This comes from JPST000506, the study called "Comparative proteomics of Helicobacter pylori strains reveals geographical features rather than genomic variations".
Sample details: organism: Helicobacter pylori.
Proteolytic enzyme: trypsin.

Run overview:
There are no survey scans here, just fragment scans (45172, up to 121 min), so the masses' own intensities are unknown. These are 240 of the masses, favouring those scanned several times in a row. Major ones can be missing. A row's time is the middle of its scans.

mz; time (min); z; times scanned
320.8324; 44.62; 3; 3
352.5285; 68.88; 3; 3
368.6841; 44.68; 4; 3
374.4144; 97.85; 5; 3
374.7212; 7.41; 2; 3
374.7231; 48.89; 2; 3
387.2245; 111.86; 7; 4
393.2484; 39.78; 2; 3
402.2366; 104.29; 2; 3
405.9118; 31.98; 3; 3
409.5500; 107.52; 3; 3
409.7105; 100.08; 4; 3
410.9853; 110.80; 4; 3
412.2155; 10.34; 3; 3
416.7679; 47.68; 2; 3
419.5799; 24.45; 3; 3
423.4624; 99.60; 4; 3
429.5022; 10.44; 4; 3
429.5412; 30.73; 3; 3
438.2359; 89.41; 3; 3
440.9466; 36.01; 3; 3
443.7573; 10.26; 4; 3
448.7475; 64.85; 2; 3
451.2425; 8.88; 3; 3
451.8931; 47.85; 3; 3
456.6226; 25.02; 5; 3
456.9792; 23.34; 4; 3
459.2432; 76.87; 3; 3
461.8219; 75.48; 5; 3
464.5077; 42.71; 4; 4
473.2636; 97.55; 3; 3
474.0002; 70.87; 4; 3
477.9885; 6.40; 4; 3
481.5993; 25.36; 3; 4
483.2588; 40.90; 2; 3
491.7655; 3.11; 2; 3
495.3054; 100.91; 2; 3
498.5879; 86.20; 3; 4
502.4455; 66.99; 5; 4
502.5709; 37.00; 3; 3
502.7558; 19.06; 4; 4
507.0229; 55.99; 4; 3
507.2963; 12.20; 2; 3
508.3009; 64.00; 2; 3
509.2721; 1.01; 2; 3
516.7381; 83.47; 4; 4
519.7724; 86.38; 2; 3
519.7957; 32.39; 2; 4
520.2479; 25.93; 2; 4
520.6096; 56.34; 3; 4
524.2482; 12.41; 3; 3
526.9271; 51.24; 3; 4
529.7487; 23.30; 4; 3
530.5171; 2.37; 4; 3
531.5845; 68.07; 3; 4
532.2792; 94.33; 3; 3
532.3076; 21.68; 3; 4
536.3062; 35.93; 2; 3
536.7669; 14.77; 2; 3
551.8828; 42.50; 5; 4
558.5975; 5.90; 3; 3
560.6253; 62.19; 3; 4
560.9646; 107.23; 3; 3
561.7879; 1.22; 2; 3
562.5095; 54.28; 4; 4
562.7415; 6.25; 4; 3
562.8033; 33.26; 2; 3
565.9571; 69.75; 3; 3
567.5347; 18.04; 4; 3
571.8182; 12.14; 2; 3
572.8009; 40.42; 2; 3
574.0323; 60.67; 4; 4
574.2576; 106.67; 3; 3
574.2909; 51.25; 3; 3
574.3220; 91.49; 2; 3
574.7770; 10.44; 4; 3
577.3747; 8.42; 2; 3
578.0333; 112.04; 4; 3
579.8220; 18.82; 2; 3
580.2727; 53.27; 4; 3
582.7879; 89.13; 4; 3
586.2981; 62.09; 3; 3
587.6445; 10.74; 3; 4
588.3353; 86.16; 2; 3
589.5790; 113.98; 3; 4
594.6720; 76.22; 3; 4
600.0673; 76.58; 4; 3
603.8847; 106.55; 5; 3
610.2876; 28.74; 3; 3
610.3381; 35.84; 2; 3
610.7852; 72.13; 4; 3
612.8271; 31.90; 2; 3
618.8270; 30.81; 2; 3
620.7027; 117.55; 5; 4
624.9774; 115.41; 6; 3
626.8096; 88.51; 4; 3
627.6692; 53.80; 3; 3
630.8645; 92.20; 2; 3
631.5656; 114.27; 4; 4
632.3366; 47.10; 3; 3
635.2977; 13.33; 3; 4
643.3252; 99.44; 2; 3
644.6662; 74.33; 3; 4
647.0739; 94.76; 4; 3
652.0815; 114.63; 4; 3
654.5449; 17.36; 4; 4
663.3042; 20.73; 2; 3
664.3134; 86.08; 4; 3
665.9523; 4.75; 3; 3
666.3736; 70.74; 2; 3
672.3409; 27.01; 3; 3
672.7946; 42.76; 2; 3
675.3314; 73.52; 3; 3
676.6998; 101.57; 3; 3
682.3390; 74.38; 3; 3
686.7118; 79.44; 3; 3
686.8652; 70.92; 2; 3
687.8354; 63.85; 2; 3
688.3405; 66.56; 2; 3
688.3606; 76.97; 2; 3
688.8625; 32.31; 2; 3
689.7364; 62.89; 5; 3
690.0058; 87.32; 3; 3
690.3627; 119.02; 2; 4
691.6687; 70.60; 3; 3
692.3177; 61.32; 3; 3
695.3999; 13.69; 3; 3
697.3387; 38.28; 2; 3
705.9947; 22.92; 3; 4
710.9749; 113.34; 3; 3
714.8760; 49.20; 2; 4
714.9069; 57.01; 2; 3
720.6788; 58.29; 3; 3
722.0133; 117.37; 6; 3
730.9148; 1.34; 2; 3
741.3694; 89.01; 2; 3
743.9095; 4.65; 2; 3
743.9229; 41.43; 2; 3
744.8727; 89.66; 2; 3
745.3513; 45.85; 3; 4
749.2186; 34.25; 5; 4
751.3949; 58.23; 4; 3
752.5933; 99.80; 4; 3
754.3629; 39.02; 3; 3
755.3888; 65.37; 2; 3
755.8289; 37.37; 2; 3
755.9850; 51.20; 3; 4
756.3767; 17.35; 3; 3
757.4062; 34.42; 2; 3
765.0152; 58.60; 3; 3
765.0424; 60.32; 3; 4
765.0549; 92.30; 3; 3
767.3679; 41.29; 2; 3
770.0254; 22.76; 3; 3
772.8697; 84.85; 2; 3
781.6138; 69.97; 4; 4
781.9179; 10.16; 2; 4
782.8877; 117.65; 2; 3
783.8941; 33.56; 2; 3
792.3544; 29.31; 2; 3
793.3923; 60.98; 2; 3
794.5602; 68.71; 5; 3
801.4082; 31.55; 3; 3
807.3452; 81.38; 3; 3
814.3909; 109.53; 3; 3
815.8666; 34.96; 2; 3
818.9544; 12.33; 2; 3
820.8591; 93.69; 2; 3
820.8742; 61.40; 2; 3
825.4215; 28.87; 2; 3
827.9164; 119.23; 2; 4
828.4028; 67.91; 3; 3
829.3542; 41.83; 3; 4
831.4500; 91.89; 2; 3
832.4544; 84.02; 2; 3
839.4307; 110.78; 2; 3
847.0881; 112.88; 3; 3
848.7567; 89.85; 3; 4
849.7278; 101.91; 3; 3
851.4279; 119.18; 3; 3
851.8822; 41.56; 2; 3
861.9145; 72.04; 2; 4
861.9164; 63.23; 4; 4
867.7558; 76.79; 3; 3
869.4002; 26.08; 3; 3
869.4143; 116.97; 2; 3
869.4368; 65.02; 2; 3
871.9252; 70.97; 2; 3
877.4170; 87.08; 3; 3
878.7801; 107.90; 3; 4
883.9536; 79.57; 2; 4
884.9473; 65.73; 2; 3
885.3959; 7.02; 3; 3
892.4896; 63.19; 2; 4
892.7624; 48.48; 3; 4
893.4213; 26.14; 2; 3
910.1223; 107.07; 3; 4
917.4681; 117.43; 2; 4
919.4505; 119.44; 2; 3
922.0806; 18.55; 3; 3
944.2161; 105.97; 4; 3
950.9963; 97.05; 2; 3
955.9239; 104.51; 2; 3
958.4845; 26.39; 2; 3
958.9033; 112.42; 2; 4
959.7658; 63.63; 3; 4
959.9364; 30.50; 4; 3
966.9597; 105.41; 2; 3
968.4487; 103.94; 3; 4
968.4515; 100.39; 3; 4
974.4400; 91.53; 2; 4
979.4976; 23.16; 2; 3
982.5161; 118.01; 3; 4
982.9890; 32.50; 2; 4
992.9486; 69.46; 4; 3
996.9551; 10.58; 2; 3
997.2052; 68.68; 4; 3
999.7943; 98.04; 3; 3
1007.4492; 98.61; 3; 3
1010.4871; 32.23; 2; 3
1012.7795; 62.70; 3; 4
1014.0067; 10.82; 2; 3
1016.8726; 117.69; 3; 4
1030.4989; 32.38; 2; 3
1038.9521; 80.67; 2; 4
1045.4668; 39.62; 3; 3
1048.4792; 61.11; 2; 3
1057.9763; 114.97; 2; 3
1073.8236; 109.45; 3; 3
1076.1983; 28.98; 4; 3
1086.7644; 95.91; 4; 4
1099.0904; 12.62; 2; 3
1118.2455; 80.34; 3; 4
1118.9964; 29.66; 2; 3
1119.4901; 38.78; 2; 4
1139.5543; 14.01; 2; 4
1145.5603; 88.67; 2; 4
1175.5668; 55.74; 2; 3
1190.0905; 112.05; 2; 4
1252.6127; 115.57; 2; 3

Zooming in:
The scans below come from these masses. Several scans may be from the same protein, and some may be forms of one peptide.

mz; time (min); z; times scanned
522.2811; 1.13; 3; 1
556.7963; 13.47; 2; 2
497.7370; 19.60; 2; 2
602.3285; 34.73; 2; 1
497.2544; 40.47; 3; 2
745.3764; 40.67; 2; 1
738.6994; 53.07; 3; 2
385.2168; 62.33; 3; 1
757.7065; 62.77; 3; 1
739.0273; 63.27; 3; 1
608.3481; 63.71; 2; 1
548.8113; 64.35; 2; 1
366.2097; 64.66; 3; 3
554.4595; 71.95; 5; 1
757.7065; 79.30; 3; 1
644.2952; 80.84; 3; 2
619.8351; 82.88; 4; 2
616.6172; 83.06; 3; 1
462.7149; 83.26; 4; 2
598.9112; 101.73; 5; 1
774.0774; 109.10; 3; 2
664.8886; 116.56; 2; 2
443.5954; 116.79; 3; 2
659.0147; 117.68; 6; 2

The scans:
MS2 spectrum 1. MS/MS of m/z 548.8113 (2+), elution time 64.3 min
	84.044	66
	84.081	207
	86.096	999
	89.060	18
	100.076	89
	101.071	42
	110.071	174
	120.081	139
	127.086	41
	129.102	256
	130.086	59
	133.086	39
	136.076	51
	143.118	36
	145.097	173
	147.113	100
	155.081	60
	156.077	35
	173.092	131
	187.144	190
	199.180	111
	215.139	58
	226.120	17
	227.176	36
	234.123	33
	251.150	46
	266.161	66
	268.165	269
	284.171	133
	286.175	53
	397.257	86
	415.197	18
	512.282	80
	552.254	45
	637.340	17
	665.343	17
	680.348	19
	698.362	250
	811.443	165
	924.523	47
Explained peaks: y1 (147.113), y2 (284.171), y3 (397.257), y4 (512.282), y5 (698.362), y6 (811.443), y7 (924.523), b2 (173.092), b3 (286.175), y1-H2O (129.102), y1-NH3 (130.086), y2-H2O (266.161), y5-H2O (680.348), b2-H2O (155.081), b3-H2O (268.165), a2 (145.097), int(TL-CO) (187.144), int(LL-CO) (199.180), int(TL) (215.139), int(LL) (227.176), int(LH) (251.150), int(LWD) (415.197), int(WDLH) (552.254), K-NH3 immonium (84.081), L/I immonium (86.096), H immonium (110.071)
Matches:
1) ATLLWDLHK (very strong, 99%)
From: Enoyl-[acyl-carrier-protein] reductase [NADH] FabI (fabI, O24990)

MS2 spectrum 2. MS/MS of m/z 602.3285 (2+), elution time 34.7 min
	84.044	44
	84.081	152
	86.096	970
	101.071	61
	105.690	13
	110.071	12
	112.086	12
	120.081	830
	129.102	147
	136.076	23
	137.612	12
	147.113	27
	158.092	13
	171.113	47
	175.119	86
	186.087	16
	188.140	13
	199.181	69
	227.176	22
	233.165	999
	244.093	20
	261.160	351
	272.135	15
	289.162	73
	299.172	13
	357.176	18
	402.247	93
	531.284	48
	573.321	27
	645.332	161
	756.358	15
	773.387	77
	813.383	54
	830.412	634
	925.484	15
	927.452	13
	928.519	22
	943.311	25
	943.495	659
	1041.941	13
Explained peaks: y1 (175.119), y2 (289.162), y3 (402.247), y4 (531.284), y5 (645.332), y6 (773.387), y7 (830.412), y8 (943.495), b2 (261.160), y1-NH3 (158.092), y2-NH3 (272.135), y6-NH3 (756.358), y7-NH3 (813.383), y8-H2O (925.484), a2 (233.165), int(LG) (171.113), int(GQ) (186.087), int(IL-CO) (199.181), int(IL) (227.176), int(NE) (244.093), int(LGQ) (299.172), int(NEL) (357.176), E-H2O immonium (84.044), L/I immonium (86.096), Q immonium (101.071), R-NH3 immonium (112.086), F immonium (120.081)
Matches:
1) FILGQNELNR (very strong, 99%)
From: Outer membrane protein assembly factor BamD (bamD, O25930)

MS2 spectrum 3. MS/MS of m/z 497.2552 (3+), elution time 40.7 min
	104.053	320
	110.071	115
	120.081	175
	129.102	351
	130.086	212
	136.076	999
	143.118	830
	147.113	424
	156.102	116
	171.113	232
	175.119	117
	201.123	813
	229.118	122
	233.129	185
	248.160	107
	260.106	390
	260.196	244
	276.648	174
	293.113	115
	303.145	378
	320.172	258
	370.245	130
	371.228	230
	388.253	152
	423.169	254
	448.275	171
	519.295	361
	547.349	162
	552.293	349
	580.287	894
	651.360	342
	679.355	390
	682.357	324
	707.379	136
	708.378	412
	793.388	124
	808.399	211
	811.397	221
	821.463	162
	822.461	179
Explained peaks: y1 (147.113), y2 (260.196), y3 (388.253), y4 (519.295), y5 (682.357), y6 (811.397), b2 (320.172), b4 (580.287), b5 (679.355), b6 (808.399), y1-H2O (129.102), y1-NH3 (130.086), y3-H2O (370.245), y3-NH3 (371.228), y6-H2O (793.388), b2-NH3 (303.145), a4 (552.293), a5 (651.360), int(VE-CO) (201.123), int(VE) (229.118), int(MQ) (260.106), int(EY) (293.113), int(YMQ) (423.169), M immonium (104.053), Y immonium (136.076)
Matches:
1) YRPYVEYMQIK (very strong, 99%)
From: Outer membrane protein assembly factor BamD (bamD, O25930)

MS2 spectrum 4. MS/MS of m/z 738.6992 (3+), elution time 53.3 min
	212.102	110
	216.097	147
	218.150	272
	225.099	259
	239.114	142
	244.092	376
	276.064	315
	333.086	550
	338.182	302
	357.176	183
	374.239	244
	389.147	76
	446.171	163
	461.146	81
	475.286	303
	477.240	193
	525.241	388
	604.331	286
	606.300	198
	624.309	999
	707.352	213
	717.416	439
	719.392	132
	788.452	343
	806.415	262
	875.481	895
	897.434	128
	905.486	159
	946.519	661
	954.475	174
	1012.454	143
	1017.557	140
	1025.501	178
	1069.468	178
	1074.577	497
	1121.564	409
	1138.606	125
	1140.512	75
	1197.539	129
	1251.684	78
Explained peaks: y2 (218.150), y4 (374.239), y5 (475.286), y6 (604.331), y7 (717.416), y8 (788.452), y9 (875.481), y10 (946.519), y11 (1017.557), y12 (1074.577), b2 (239.114), b5 (525.241), b6 (624.309), b8 (897.434), b9 (1012.454), b10 (1069.468), b11 (1140.512), b12 (1197.539), b6-H2O (606.300), b7-H2O (719.392), int(TN) (216.097), int(DGA) (244.092), int(C[Carbamidomethyl]D) (276.064), int(C[Carbamidomethyl]DG) (333.086), int(IC[Carbamidomethyl]D) (389.147), int(IC[Carbamidomethyl]DG) (446.171)
Matches:
1) HTTNAVIC[Carbamidomethyl]DGAGAASALETGVAK (very strong, 99%)
From: Fumarate reductase flavoprotein subunit (frdA, O06913)

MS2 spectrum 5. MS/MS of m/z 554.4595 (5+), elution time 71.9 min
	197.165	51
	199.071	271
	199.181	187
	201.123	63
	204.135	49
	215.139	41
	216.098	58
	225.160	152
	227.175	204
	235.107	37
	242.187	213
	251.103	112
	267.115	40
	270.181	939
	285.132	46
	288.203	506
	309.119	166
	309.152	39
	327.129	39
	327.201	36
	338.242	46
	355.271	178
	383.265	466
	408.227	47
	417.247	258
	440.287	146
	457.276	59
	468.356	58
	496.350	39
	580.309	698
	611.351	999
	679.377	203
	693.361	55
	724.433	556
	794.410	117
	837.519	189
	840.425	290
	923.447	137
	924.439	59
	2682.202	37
Explained peaks: y2 (288.203), y3 (417.247), y4 (580.309), y5 (679.377), y6 (794.410), y7 (923.447), b2-H2O (199.071), b3-H2O (327.129)
Matches:
1) ESQDYM[Oxidation]HFLLHNEGKEDVYEIR (strong, 90%)
From: Fumarate reductase flavoprotein subunit (frdA, O06913)
Likely co-fragmented peptide: GVLLIGPPGVGK (2+), giving y2 (204.135), b3 (270.181), b4 (383.265), y5 (457.276), b5 (496.350), y7 (611.351), y8 (724.433), y9 (837.519)

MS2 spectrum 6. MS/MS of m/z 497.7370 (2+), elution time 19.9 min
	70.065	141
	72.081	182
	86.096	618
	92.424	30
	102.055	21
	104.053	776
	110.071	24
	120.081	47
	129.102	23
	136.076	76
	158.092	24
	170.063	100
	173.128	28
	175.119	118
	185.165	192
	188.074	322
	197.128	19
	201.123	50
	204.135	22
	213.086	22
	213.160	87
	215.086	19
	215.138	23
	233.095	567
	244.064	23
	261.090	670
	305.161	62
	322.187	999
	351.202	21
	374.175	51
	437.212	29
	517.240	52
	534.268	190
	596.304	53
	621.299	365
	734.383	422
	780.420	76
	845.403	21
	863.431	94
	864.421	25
Explained peaks: y1 (175.119), y2 (322.187), y3 (437.212), y4 (534.268), y5 (621.299), y6 (734.383), y7 (863.431), b2 (261.090), b3 (374.175), y1-NH3 (158.092), y2-NH3 (305.161), y4-NH3 (517.240), a2 (233.095), int(IS-CO) (173.128), int(IS) (201.123), int(PD) (213.086), P immonium (70.065), L/I immonium (86.096), E immonium (102.055), M immonium (104.053), F immonium (120.081)
Matches:
1) MEISPDFR (very strong, 99%)
From: Fumarate reductase flavoprotein subunit (frdA, O06913)

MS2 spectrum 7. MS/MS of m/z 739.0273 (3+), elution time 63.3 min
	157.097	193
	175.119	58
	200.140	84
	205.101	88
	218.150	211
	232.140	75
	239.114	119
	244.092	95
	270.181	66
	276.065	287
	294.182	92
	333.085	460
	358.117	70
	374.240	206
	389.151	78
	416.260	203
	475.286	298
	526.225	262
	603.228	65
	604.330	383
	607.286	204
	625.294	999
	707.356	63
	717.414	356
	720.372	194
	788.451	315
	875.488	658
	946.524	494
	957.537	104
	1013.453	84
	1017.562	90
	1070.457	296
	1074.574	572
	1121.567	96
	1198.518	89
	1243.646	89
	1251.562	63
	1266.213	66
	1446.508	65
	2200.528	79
Relative to scan 4, the neutral mass is about 0.98 Da heavier. Recurring here: that scan's y5, y6, y7, y8, y9, y10, y11 and y12. Shifted by that mass: that scan's b5 to 526.225, b6 to 625.294, b10 to 1070.457, b12 to 1198.518.
Explained peaks: y2 (218.150), y4 (374.240), y5 (475.286), y6 (604.330), y7 (717.414), y8 (788.451), y9 (875.488), y10 (946.524), y11 (1017.562), y12 (1074.574), b2 (239.114), b5 (526.225), b6 (625.294), b10 (1070.457), b12 (1198.518), y2-H2O (200.140), b6-H2O (607.286), b7-H2O (720.372), int(GV) (157.097), int(DGA) (244.092), int(C[Carbamidomethyl]D) (276.065), int(C[Carbamidomethyl]DG) (333.085), int(IC[Carbamidomethyl]D) (389.151)
Matches:
1) HTTN[Deamidated]AVIC[Carbamidomethyl]DGAGAASALETGVAK (strong, 95%)
From: Fumarate reductase flavoprotein subunit (frdA, O06913)

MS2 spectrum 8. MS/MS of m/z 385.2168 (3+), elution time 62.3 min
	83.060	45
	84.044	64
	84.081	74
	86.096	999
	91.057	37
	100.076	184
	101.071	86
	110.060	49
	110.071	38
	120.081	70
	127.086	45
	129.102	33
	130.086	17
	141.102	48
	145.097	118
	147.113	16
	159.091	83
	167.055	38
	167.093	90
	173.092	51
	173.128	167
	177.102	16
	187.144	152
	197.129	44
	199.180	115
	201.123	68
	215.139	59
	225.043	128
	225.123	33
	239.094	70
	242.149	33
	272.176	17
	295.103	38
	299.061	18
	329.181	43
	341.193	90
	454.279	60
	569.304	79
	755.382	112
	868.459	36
Compared with scan 1, this peptide measures about 57.02 Da heavier. The peaks in common include that scan's b2 and y1. Moved by the same mass: that scan's y2 to 341.193, y3 to 454.279, y4 to 569.304, y5 to 755.382, y6 to 868.459.
Explained peaks: y1 (147.113), y2 (341.193), y3 (454.279), y4 (569.304), y5 (755.382), y6 (868.459), b2 (173.092), y1-H2O (129.102), y1-NH3 (130.086), a2 (145.097), int(TL-CO) (187.144), int(TL-H2O) (197.129), int(TL) (215.139), K-NH3 immonium (84.081), L/I immonium (86.096), H immonium (110.071), W immonium (159.091)
Matches:
1) ATLLWDLH[Carbamidomethyl]K (strong, 90%)
From: Enoyl-[acyl-carrier-protein] reductase [NADH] FabI (fabI, O24990)

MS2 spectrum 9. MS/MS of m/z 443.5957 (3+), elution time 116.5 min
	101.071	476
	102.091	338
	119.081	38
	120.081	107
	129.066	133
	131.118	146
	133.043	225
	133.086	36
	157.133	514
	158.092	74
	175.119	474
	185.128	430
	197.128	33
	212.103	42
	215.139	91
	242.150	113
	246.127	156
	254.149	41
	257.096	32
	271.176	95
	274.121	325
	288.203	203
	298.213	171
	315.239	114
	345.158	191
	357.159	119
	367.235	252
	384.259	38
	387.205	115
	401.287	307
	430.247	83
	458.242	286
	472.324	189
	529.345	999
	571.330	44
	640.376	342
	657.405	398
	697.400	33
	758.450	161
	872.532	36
Explained peaks: y1 (175.119), y2 (288.203), y3 (401.287), y4 (472.324), y5 (529.345), y6 (657.405), y7 (758.450), b2 (185.128), b3 (298.213), b4 (458.242), b5 (571.330), y1-NH3 (158.092), y2-NH3 (271.176), y3-NH3 (384.259), y6-NH3 (640.376), a2 (157.133), a4 (430.247), int(GA) (129.066), int(IT-H2O) (197.128), int(IT) (215.139), int(GAL) (242.150), int(LC[Carbamidomethyl]-CO) (246.127), int(LC[Carbamidomethyl]) (274.121), int(ALC[Carbamidomethyl]) (345.158), int(LC[Carbamidomethyl]I) (387.205), Q immonium (101.071), C(cam) immonium (133.043)
Matches:
1) LALC[Carbamidomethyl]ITQGALLR (very strong, 99%)
From: Fumarate reductase flavoprotein subunit (frdA, O06913)

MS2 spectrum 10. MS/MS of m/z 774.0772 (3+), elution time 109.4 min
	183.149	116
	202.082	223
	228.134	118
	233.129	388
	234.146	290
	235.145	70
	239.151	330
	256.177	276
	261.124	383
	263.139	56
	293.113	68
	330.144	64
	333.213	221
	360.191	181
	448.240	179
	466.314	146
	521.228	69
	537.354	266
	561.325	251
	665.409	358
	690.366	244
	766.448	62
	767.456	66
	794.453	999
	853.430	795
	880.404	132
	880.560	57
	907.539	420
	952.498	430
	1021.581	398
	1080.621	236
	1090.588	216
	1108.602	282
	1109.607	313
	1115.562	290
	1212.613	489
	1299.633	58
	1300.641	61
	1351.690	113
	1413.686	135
Explained peaks: y2 (234.146), y3 (333.213), y4 (448.240), y5 (561.325), y6 (690.366), y7 (853.430), y8 (952.498), y9 (1115.562), y10 (1212.613), y12 (1413.686), b2 (256.177), b4 (466.314), b5 (537.354), b6 (665.409), b7 (794.453), b8 (907.539), b9 (1021.581), b10 (1108.602), b2-NH3 (239.151), b12-NH3 (1351.690), a10 (1080.621), int(NS) (202.082), int(LN) (228.134), int(PY-CO) (233.129), int(YV-CO) (235.145), int(PY) (261.124), int(YV) (263.139), int(YE) (293.113), int(PYV) (360.191), int(YELD) (521.228), b10 iso1 (1109.607)
Matches:
1) VRPIAQELNSPYVYELDVSK (very strong, 99%)
From: Enoyl-[acyl-carrier-protein] reductase [NADH] FabI (fabI, O24990)

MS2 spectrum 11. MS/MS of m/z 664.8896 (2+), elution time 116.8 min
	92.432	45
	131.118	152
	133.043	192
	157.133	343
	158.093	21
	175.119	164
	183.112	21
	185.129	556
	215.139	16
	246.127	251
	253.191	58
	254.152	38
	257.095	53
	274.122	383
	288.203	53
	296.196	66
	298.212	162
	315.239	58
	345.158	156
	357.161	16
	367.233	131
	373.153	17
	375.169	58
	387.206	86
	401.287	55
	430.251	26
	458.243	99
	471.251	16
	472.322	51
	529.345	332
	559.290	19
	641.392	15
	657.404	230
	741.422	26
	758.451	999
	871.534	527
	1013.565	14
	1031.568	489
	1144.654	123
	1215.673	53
The same neutral mass as scan 9, at another charge and at about the same time. The peaks in common include scan 9's b4, y1, y2, y3, y4, y5, y6 and y7.
Explained peaks: y1 (175.119), y2 (288.203), y3 (401.287), y4 (472.322), y5 (529.345), y6 (657.404), y7 (758.451), y8 (871.534), y9 (1031.568), y10 (1144.654), b2 (185.129), b3 (298.212), b4 (458.243), y1-NH3 (158.093), y7-NH3 (741.422), a2 (157.133), a4 (430.251), int(IT) (215.139), int(LC[Carbamidomethyl]-CO) (246.127), int(LC[Carbamidomethyl]) (274.122), int(ALC[Carbamidomethyl]) (345.158), int(C[Carbamidomethyl]IT-H2O) (357.161), int(C[Carbamidomethyl]IT) (375.169), int(LC[Carbamidomethyl]I) (387.206), C(cam) immonium (133.043)
Matches:
1) LALC[Carbamidomethyl]ITQGALLR (very strong, 99%)
From: Fumarate reductase flavoprotein subunit (frdA, O06913)

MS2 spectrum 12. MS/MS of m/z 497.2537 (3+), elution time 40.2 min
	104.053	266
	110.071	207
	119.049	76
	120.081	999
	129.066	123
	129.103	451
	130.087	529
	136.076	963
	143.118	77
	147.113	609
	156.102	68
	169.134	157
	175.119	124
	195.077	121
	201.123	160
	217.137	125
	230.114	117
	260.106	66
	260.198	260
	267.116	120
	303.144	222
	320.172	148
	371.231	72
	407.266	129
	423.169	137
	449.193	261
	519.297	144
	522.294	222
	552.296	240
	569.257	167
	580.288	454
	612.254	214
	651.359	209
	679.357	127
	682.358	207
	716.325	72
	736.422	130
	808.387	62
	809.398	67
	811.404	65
The same precursor as scan 3. Recurring here: that scan's b2, b4, b5, y1, y2, y4, y5 and y6.
Explained peaks: y1 (147.113), y2 (260.198), y4 (519.297), y5 (682.358), y6 (811.404), b2 (320.172), b4 (580.288), b5 (679.357), y1-H2O (129.103), y1-NH3 (130.087), y3-NH3 (371.231), b2-NH3 (303.144), a4 (552.296), a5 (651.359), int(MQ) (260.106), int(YMQ) (423.169), M immonium (104.053), Y immonium (136.076)
Matches:
1) YRPYVEYMQIK (very strong, 99%)
From: Outer membrane protein assembly factor BamD (bamD, O25930)

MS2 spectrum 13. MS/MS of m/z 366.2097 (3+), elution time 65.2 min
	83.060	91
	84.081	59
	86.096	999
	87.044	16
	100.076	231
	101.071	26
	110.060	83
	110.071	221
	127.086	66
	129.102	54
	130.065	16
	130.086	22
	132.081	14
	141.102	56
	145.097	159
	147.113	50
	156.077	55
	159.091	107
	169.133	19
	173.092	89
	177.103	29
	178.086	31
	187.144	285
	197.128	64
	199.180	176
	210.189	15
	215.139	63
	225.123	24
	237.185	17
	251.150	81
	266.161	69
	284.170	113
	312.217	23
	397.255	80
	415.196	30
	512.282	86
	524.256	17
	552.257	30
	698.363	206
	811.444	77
The same neutral mass as scan 1, at another charge. The peaks in common include that scan's b2, y1, y2, y3, y4, y5 and y6.
Explained peaks: y1 (147.113), y2 (284.170), y3 (397.255), y4 (512.282), y5 (698.363), y6 (811.444), b2 (173.092), y1-H2O (129.102), y1-NH3 (130.086), y2-H2O (266.161), a2 (145.097), int(TL-CO) (187.144), int(TL-H2O) (197.128), int(TL) (215.139), int(LH) (251.150), int(LWD) (415.196), int(WDLH) (552.257), K-NH3 immonium (84.081), L/I immonium (86.096), H immonium (110.071), W immonium (159.091)
Matches:
1) ATLLWDLHK (very strong, 99%)
From: Enoyl-[acyl-carrier-protein] reductase [NADH] FabI (fabI, O24990)

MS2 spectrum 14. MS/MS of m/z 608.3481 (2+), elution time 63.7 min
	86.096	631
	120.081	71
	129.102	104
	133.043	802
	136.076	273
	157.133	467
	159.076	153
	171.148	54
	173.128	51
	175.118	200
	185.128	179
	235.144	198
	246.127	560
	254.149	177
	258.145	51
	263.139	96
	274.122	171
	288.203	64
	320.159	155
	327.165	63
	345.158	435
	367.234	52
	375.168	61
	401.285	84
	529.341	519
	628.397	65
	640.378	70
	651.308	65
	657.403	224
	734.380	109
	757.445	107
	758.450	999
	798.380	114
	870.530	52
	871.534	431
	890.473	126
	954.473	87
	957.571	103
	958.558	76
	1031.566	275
Relative to scan 11, this peptide measures about 113.08 Da lighter. The peaks in common include scan 11's y1, y2, y3, y5, y6, y7, y8 and y9. Moved by the same mass: that scan's b3 to 185.128 (b2 here), b4 to 345.158 (b3 here).
Explained peaks: y1 (175.118), y2 (288.203), y3 (401.285), y5 (529.341), y6 (657.403), y7 (758.450), y8 (871.534), y9 (1031.566), b2 (185.128), b3 (345.158), y6-NH3 (640.378), b8-NH3 (798.380), a2 (157.133), int(LC[Carbamidomethyl]-CO) (246.127), int(LC[Carbamidomethyl]) (274.122), int(C[Carbamidomethyl]IT) (375.168), L/I immonium (86.096), C(cam) immonium (133.043)
Matches:
1) ALC[Carbamidomethyl]ITQGALLR (very strong, 99%)
From: Fumarate reductase flavoprotein subunit (frdA, O06913)

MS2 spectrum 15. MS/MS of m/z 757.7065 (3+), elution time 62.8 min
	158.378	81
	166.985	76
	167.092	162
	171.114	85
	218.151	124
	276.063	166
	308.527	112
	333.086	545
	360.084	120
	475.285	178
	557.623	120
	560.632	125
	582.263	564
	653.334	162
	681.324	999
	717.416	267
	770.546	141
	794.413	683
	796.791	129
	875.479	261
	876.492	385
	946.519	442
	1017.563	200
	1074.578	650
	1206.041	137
Explained peaks: y2 (218.151), y5 (475.285), y7 (717.416), y9 (875.479), y10 (946.519), y11 (1017.563), y12 (1074.578), b5 (582.263), b6 (681.324), b7 (794.413), a1 (167.092), a6 (653.334), int(AV) (171.114), int(C[Carbamidomethyl]D) (276.063), int(C[Carbamidomethyl]DG) (333.086)
Matches:
1) [Carbamidomethyl]-HTTNAVIC[Carbamidomethyl]DGAGAASALETGVAK (very weak, 30%)
2) H[Carbamidomethyl]TTNAVIC[Carbamidomethyl]DGAGAASALETGVAK (very weak, 5%)
From: Fumarate reductase flavoprotein subunit (frdA, O06913), if the peptide is right

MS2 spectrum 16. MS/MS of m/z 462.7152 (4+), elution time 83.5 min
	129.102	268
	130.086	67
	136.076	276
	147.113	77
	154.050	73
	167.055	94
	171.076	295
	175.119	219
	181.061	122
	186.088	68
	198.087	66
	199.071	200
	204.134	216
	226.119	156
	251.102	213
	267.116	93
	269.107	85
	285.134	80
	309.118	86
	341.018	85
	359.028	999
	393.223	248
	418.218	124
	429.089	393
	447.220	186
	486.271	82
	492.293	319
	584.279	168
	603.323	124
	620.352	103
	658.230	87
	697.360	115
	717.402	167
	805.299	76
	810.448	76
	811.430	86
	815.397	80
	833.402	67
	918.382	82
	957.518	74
Explained peaks: y1 (147.113), y2 (204.134), y4 (447.220), y5 (584.279), y6 (697.360), y7 (810.448), y8 (957.518), y1-H2O (129.102), y1-NH3 (130.086), b2-H2O (199.071), Y immonium (136.076)
Matches:
1) ESQDYMHFLLHNEGK (very strong, 99%)
From: Fumarate reductase flavoprotein subunit (frdA, O06913)

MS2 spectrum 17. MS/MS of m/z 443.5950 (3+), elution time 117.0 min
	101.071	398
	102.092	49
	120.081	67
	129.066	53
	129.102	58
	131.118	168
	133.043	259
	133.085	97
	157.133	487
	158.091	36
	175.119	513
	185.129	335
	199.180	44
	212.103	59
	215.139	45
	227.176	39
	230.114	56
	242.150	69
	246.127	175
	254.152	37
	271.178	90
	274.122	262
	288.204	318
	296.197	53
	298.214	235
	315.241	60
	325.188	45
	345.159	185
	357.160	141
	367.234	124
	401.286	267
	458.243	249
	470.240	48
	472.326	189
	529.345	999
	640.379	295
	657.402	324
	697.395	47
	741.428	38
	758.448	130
The same neutral mass as scan 11, at another charge and at about the same time. Recurring here: that scan's b4, y1, y2, y3, y4, y5, y6 and y7.
Explained peaks: y1 (175.119), y2 (288.204), y3 (401.286), y4 (472.326), y5 (529.345), y6 (657.402), y7 (758.448), b2 (185.129), b3 (298.214), b4 (458.243), y1-NH3 (158.091), y2-NH3 (271.178), y6-NH3 (640.379), y7-NH3 (741.428), a2 (157.133), int(GA) (129.066), int(LL-CO) (199.180), int(TQ-H2O) (212.103), int(IT) (215.139), int(LL) (227.176), int(TQ) (230.114), int(GAL) (242.150), int(LC[Carbamidomethyl]-CO) (246.127), int(LC[Carbamidomethyl]) (274.122), int(ALC[Carbamidomethyl]) (345.159), Q immonium (101.071), C(cam) immonium (133.043)
Matches:
1) LALC[Carbamidomethyl]ITQGALLR (very strong, 99%)
From: Fumarate reductase flavoprotein subunit (frdA, O06913)

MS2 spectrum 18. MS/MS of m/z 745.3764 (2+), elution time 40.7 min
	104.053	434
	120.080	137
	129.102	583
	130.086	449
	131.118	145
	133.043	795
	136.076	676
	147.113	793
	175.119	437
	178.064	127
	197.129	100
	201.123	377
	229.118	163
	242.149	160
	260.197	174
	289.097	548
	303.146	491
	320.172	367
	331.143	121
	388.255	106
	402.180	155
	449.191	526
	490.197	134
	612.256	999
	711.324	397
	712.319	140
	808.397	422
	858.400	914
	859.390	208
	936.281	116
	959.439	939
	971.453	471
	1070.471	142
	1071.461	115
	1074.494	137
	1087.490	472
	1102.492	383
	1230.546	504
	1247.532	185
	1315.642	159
The same neutral mass as scan 12, at another charge and at about the same time. Recurring here: scan 12's b2, y1 and y2.
Explained peaks: y1 (147.113), y2 (260.197), y3 (388.255), b2 (320.172), b6 (808.397), b7 (971.453), b8 (1102.492), b9 (1230.546), y1-H2O (129.102), y1-NH3 (130.086), b2-NH3 (303.146), M immonium (104.053), Y immonium (136.076)
Matches:
1) YRPYVEYMQIK (very strong, 99%)
From: Outer membrane protein assembly factor BamD (bamD, O25930)

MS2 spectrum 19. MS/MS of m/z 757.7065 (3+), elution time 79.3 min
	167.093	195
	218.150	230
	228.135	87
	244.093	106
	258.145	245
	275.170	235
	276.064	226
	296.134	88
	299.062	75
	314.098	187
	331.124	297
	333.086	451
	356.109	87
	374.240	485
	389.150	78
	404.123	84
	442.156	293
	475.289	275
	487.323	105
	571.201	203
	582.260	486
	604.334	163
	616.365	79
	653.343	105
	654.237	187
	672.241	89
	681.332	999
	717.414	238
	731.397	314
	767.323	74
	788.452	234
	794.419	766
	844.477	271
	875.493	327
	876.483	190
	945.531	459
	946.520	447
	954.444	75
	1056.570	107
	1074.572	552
Explained peaks: y2 (218.150), y4 (374.240), y5 (475.289), y6 (604.334), y7 (717.414), y8 (788.452), y9 (875.493), y10 (946.520), y12 (1074.572), b2 (296.134), b5 (582.260), b6 (681.332), b7 (794.419), b8 (954.444), y12-H2O (1056.570), a1 (167.093), int(GVA) (228.135), int(DGA) (244.093), int(TGV) (258.145), int(C[Carbamidomethyl]D) (276.064), int(C[Carbamidomethyl]DG) (333.086), int(IC[Carbamidomethyl]D) (389.150), int(C[Carbamidomethyl]DGA) (404.123)
Matches:
1) [Carbamidomethyl]-HTTNAVIC[Carbamidomethyl]DGAGAASALETGVAK (weak, 40%)
2) H[Carbamidomethyl]TTNAVIC[Carbamidomethyl]DGAGAASALETGVAK (very weak, 30%)
From: Fumarate reductase flavoprotein subunit (frdA, O06913), if the peptide is right

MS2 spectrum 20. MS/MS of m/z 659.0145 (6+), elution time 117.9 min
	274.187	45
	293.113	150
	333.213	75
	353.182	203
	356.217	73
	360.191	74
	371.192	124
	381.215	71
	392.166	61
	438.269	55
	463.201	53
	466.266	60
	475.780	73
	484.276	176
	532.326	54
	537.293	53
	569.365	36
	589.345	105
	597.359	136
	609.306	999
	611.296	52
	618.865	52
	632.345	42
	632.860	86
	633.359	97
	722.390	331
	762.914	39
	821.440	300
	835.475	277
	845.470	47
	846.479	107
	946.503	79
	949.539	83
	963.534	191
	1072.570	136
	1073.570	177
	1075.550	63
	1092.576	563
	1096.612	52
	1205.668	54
Explained peaks: y3 (333.213), y5 (611.296), y7 (821.440), y8 (949.539), y9 (1096.612), b8++ (475.780), b9++ (532.326), b10++ (589.345), b11++ (632.860), b13++ (762.914), b18++ (1072.570), y8-H2O++ (466.266), int(QEL-H2O) (353.182), int(PYV) (360.191), int(QEL) (371.192), b11++ iso1 (633.359)
Matches:
1) RVRPIAQELNSPYVYELDVSKEEHFKPLYDSVK (strong, 90%)
From: a variant or close relative of Enoyl-[acyl-carrier-protein] reductase [NADH] FabI (fabI, O24990)

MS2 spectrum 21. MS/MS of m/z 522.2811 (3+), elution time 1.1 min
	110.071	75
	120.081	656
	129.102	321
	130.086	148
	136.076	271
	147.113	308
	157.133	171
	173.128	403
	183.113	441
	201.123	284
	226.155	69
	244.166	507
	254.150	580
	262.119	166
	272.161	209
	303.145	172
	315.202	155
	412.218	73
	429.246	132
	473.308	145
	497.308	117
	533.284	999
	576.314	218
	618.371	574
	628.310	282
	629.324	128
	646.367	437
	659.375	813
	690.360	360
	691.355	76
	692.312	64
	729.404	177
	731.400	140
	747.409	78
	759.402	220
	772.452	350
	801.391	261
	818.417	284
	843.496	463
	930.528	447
Explained peaks: y1 (147.113), y2 (244.166), y3 (315.202), y4 (429.246), y5 (576.314), y6 (690.360), y7 (818.417), b4 (533.284), b5 (646.367), b6 (747.409), y1-H2O (129.102), y1-NH3 (130.086), y2-H2O (226.155), y4-NH3 (412.218), y7-NH3 (801.391), b2-NH3 (303.145), b6-H2O (729.404), a5 (618.371), int(NF) (262.119), F immonium (120.081), Y immonium (136.076)
Matches:
1) YRVNITQNFNAPK (very strong, 99%)
From: Uncharacterized protein (AA977_00740, A0A1A9HDA6)
Likely co-fragmented peptide: LSALGEGGLVK (2+), giving b2 (201.123), b3 (272.161), y5 (473.308), y7 (659.375), y8 (772.452), y9 (843.496), y10 (930.528)

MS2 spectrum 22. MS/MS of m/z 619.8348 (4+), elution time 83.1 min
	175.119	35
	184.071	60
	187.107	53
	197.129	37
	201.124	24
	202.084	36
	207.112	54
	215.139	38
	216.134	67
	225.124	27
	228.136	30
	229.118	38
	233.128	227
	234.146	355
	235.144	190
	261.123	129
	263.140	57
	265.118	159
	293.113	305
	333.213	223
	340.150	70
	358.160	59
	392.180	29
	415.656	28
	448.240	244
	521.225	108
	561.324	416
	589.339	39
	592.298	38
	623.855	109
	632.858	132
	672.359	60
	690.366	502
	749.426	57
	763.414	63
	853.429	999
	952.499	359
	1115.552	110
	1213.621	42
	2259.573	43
Against scan 10, the neutral mass is about 156.10 Da heavier. Recurring here: scan 10's y2, y3, y4, y5, y6, y7, y8 and y9.
Explained peaks: y2 (234.146), y3 (333.213), y4 (448.240), y5 (561.324), y6 (690.366), y7 (853.429), y8 (952.499), y9 (1115.552), b10++ (589.339), b11++ (632.858), y2-H2O (216.134), y6-H2O (672.359), b11-H2O++ (623.855), int(NS-H2O) (184.071), int(VS) (187.107), int(LD-CO) (201.124), int(NS) (202.084), int(LN) (228.136), int(LD) (229.118), int(PY-CO) (233.128), int(YV-CO) (235.144), int(PY) (261.123), int(YV) (263.140), int(YE-CO) (265.118), int(YE) (293.113), int(ELD-H2O) (340.150), int(ELD) (358.160), int(VYE) (392.180), int(YELD) (521.225)
Matches:
1) RVRPIAQELNSPYVYELDVSK (very strong, 99%)
From: Enoyl-[acyl-carrier-protein] reductase [NADH] FabI (fabI, O24990)

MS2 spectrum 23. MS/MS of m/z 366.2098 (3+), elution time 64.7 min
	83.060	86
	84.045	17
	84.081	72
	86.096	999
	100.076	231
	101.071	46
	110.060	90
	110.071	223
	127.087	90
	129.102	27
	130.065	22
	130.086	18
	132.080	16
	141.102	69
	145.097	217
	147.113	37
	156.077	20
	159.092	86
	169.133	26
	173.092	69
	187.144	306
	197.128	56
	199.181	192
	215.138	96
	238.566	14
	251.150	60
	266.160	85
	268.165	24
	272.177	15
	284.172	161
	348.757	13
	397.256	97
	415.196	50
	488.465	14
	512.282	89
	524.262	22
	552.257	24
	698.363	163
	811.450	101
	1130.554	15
The same precursor as scan 13. Shared peaks include that scan's b2, y1, y2, y3, y4, y5 and y6.
Explained peaks: y1 (147.113), y2 (284.172), y3 (397.256), y4 (512.282), y5 (698.363), y6 (811.450), b2 (173.092), y1-H2O (129.102), y1-NH3 (130.086), y2-H2O (266.160), b3-H2O (268.165), a2 (145.097), int(TL-CO) (187.144), int(TL-H2O) (197.128), int(TL) (215.138), int(LH) (251.150), int(LWD) (415.196), int(WDLH) (552.257), K-NH3 immonium (84.081), L/I immonium (86.096), H immonium (110.071), W immonium (159.092)
Matches:
1) ATLLWDLHK (very strong, 99%)
From: Enoyl-[acyl-carrier-protein] reductase [NADH] FabI (fabI, O24990)

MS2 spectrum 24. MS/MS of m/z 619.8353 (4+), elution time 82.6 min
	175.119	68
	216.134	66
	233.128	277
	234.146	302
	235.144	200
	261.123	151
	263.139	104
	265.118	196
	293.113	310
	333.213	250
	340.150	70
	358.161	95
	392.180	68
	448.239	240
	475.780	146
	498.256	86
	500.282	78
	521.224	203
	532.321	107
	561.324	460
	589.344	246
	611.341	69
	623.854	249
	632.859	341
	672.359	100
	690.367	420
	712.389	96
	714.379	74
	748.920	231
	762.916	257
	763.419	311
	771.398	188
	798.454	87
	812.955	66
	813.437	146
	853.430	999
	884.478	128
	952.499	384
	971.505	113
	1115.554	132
Same precursor as scan 22. Shared peaks include scan 22's y2, y3, y4, y5, y6, y7, y8 and y9.
Explained peaks: y2 (234.146), y3 (333.213), y4 (448.239), y5 (561.324), y6 (690.367), y7 (853.430), y8 (952.499), y9 (1115.554), b8++ (475.780), b9++ (532.321), b10++ (589.344), b11++ (632.859), b13++ (762.916), y2-H2O (216.134), y6-H2O (672.359), b11-H2O++ (623.854), int(PY-CO) (233.128), int(YV-CO) (235.144), int(PY) (261.123), int(YV) (263.139), int(YE-CO) (265.118), int(YE) (293.113), int(ELD-H2O) (340.150), int(ELD) (358.161), int(VYE) (392.180), int(YELD) (521.224), b13++ iso1 (763.419)
Matches:
1) RVRPIAQELNSPYVYELDVSK (very strong, 99%)
From: Enoyl-[acyl-carrier-protein] reductase [NADH] FabI (fabI, O24990)

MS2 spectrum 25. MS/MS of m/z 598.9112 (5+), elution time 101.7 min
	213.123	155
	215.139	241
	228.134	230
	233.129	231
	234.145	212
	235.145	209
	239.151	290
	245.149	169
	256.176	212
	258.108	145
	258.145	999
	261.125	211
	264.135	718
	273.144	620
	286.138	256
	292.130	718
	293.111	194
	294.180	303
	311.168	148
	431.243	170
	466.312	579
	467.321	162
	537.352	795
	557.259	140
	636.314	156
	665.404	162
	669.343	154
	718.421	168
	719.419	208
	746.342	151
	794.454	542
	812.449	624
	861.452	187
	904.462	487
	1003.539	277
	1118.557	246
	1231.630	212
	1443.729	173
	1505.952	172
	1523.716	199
Relative to scan 10, this peptide measures about 670.31 Da heavier. Shared peaks include that scan's b2, b4, b5, b6 and b7. Shifted by that mass: scan 10's y2 to 904.462 (y7 here), y3 to 1003.539 (y8 here), y4 to 1118.557 (y9 here), y5 to 1231.630 (y10 here), y7 to 1523.716 (y12 here).
Explained peaks: y2 (294.180), y3 (431.243), y6+++ (273.144), y7 (904.462), y8 (1003.539), y9 (1118.557), y10 (1231.630), y12 (1523.716), b2 (256.176), b4 (466.312), b5 (537.352), b6 (665.404), b7 (794.454), b2-NH3 (239.151), int(LN) (228.134), int(PY-CO) (233.129), int(QE) (258.108), int(KE) (258.145), int(PY) (261.125), int(YE) (293.111)
Matches:
1) VRPIAQELNSPYVYELDVSKEEHFK (very strong, 99%)
From: Enoyl-[acyl-carrier-protein] reductase [NADH] FabI (fabI, O24990)

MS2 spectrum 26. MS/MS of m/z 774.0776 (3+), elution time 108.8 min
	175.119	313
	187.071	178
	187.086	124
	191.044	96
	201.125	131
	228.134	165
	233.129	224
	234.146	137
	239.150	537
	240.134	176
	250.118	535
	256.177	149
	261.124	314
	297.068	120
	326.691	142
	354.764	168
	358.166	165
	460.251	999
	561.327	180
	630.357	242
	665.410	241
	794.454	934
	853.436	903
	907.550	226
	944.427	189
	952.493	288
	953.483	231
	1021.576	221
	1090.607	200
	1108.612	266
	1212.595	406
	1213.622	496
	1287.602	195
The same precursor as scan 10. Shared peaks include scan 10's b8, b9, b10, y2, y5, y7, y8 and y10.
Explained peaks: y2 (234.146), y5 (561.327), y7 (853.436), y8 (952.493), y10 (1212.595), b2 (256.177), b6 (665.410), b7 (794.454), b8 (907.550), b9 (1021.576), b10 (1108.612), b2-NH3 (239.150), b10-H2O (1090.607), int(LN) (228.134), int(PY-CO) (233.129), int(PY) (261.124)
Matches:
1) VRPIAQELNSPYVYELDVSK (very strong, 99%)
From: Enoyl-[acyl-carrier-protein] reductase [NADH] FabI (fabI, O24990)

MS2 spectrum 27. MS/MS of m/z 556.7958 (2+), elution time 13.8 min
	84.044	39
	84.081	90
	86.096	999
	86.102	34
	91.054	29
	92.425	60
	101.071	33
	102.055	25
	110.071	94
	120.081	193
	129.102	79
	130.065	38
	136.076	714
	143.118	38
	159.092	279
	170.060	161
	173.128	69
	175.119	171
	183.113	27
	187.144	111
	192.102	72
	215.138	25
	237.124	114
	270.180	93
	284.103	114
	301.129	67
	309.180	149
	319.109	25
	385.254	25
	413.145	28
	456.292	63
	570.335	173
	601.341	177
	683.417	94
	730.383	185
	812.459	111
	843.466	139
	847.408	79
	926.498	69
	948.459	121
Explained peaks: y1 (175.119), y3 (385.254), y4 (456.292), y5 (570.335), y6 (683.417), y7 (812.459), y8 (926.498), b2 (301.129), b2-NH3 (284.103), b3-NH3 (413.145), E-H2O immonium (84.044), L/I immonium (86.096), E immonium (102.055), W immonium (159.092)
Matches:
1) WNEINAPLR (very strong, 99%)
From: Enoyl-[acyl-carrier-protein] reductase [NADH] FabI (fabI, O24990)

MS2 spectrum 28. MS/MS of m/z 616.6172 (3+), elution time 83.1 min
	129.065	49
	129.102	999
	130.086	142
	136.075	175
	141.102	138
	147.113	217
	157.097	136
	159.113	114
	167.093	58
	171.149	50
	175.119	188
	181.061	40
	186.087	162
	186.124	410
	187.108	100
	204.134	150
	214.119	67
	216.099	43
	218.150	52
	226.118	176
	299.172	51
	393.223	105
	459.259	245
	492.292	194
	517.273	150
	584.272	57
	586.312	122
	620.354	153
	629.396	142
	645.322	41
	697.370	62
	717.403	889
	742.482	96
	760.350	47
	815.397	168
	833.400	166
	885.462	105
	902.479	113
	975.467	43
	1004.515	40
The same neutral mass as scan 16, in a different charge state and at about the same time. Shared peaks include scan 16's y1, y2, y5 and y6.
Explained peaks: y1 (147.113), y2 (204.134), y3++ (167.093), y5 (584.272), y6 (697.370), y1-H2O (129.102), y1-NH3 (130.086), y2-H2O (186.124), y2-NH3 (187.108), Y immonium (136.075)
Matches:
1) ESQDYMHFLLHNEGK (strong, 90%)
From: Fumarate reductase flavoprotein subunit (frdA, O06913)
Likely co-fragmented peptide: EFKVEAEIGQPQVAFR (3+), giving y1 (175.119), y3 (393.223), y4 (492.292), y5 (620.354), y6 (717.403), b7 (833.400)

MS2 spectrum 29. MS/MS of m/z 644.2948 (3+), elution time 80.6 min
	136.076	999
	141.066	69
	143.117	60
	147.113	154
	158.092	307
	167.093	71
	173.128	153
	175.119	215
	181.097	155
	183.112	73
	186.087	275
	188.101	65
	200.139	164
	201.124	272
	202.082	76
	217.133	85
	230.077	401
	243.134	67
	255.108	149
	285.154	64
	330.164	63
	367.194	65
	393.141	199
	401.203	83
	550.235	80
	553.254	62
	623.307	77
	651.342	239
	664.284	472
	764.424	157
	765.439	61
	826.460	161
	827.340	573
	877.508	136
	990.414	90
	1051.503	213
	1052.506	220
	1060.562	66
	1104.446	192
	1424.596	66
Explained peaks: y1 (175.119), y4 (550.235), y5 (664.284), y6 (827.340), y7 (990.414), y8 (1104.446), b2 (186.087), b3-H2O (255.108), a2 (158.092), int(SL-CO) (173.128), int(SL-H2O) (183.112), int(SL) (201.124), int(LE) (243.134), int(SLE) (330.164), int(ASLE) (401.203), Y immonium (136.076)
Matches:
1) NASLEAIQNYYNC[Carbamidomethyl]SQR (strong, 90%)
From: Pyridoxal phosphate homeostasis protein (F7218_05900, A0A7K1P0Z5)

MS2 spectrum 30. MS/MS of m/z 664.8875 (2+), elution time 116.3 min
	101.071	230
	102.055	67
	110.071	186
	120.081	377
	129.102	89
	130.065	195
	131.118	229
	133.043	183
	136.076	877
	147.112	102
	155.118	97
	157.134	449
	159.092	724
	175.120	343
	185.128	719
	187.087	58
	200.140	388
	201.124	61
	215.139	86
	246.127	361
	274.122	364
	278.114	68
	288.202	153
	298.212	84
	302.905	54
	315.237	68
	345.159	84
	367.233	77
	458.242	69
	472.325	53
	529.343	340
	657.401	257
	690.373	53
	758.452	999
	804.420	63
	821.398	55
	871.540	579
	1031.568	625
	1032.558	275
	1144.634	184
The same neutral mass as scan 17, at another charge. The peaks in common include scan 17's b3, b4, y1, y2, y4, y5, y6 and y7.
Explained peaks: y1 (175.120), y2 (288.202), y4 (472.325), y5 (529.343), y6 (657.401), y7 (758.452), y8 (871.540), y9 (1031.568), y10 (1144.634), b2 (185.128), b3 (298.212), b4 (458.242), a2 (157.134), int(IT) (215.139), int(LC[Carbamidomethyl]-CO) (246.127), int(LC[Carbamidomethyl]) (274.122), int(ALC[Carbamidomethyl]) (345.159), Q immonium (101.071), C(cam) immonium (133.043)
Matches:
1) LALC[Carbamidomethyl]ITQGALLR (very strong, 99%)
From: Fumarate reductase flavoprotein subunit (frdA, O06913)

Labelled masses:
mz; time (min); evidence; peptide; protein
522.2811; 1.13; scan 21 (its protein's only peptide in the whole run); YRVNITQNFNAPK; Uncharacterized protein (A0A1A9HDA6) (rests on one peptide)
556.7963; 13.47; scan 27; WNEINAPLR; fabI
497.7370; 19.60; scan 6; MEISPDFR; frdA
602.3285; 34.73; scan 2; FILGQNELNR; bamD
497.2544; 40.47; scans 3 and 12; YRPYVEYMQIK; bamD
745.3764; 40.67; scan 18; YRPYVEYMQIK; bamD
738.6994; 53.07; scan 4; HTTNAVIC[Carbamidomethyl]DGAGAASALETGVAK; frdA
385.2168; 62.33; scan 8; ATLLWDLH[Carbamidomethyl]K; fabI
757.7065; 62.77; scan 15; [Carbamidomethyl]-HTTNAVIC[Carbamidomethyl]DGAGAASALETGVAK (only a guess); frdA, if the peptide is right
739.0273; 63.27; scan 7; HTTN[Deamidated]AVIC[Carbamidomethyl]DGAGAASALETGVAK; frdA
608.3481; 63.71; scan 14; ALC[Carbamidomethyl]ITQGALLR; frdA
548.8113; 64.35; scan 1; ATLLWDLHK; fabI
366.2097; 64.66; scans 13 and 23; ATLLWDLHK; fabI
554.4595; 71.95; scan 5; ESQDYM[Oxidation]HFLLHNEGKEDVYEIR; frdA
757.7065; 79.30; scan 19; [Carbamidomethyl]-HTTNAVIC[Carbamidomethyl]DGAGAASALETGVAK (only a guess); frdA, if the peptide is right
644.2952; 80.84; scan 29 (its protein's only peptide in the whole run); NASLEAIQNYYNC[Carbamidomethyl]SQR; Pyridoxal phosphate homeostasis protein (A0A7K1P0Z5) (rests on one peptide)
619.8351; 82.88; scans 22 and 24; RVRPIAQELNSPYVYELDVSK; fabI
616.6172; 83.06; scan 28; ESQDYMHFLLHNEGK; frdA
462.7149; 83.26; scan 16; ESQDYMHFLLHNEGK; frdA
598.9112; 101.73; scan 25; VRPIAQELNSPYVYELDVSKEEHFK; fabI
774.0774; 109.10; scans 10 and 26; VRPIAQELNSPYVYELDVSK; fabI
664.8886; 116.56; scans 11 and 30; LALC[Carbamidomethyl]ITQGALLR; frdA
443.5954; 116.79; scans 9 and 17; LALC[Carbamidomethyl]ITQGALLR; frdA
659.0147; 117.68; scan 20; RVRPIAQELNSPYVYELDVSKEEHFKPLYDSVK; a variant or close relative of fabI

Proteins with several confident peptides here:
- Scans 1, 8, 10, 13, 20, 22, 23, 24, 25, 26 and 27: 6 peptides of Enoyl-[acyl-carrier-protein] reductase [NADH] FabI (fabI, O24990) or of its close relatives.
- Scans 2, 3, 12 and 18: 2 peptides of Outer membrane protein assembly factor BamD (bamD, O25930). These scans cover residues 154-174 of its 220 residues.
- Scans 4, 5, 6, 7, 9, 11, 14, 16, 17, 28 and 30: 6 peptides of Fumarate reductase flavoprotein subunit (frdA, O06913). These scans cover residues 225-247, 473-494, 556-567 and 615-622 of its 714 residues. Scans 15 and 19 may belong here too.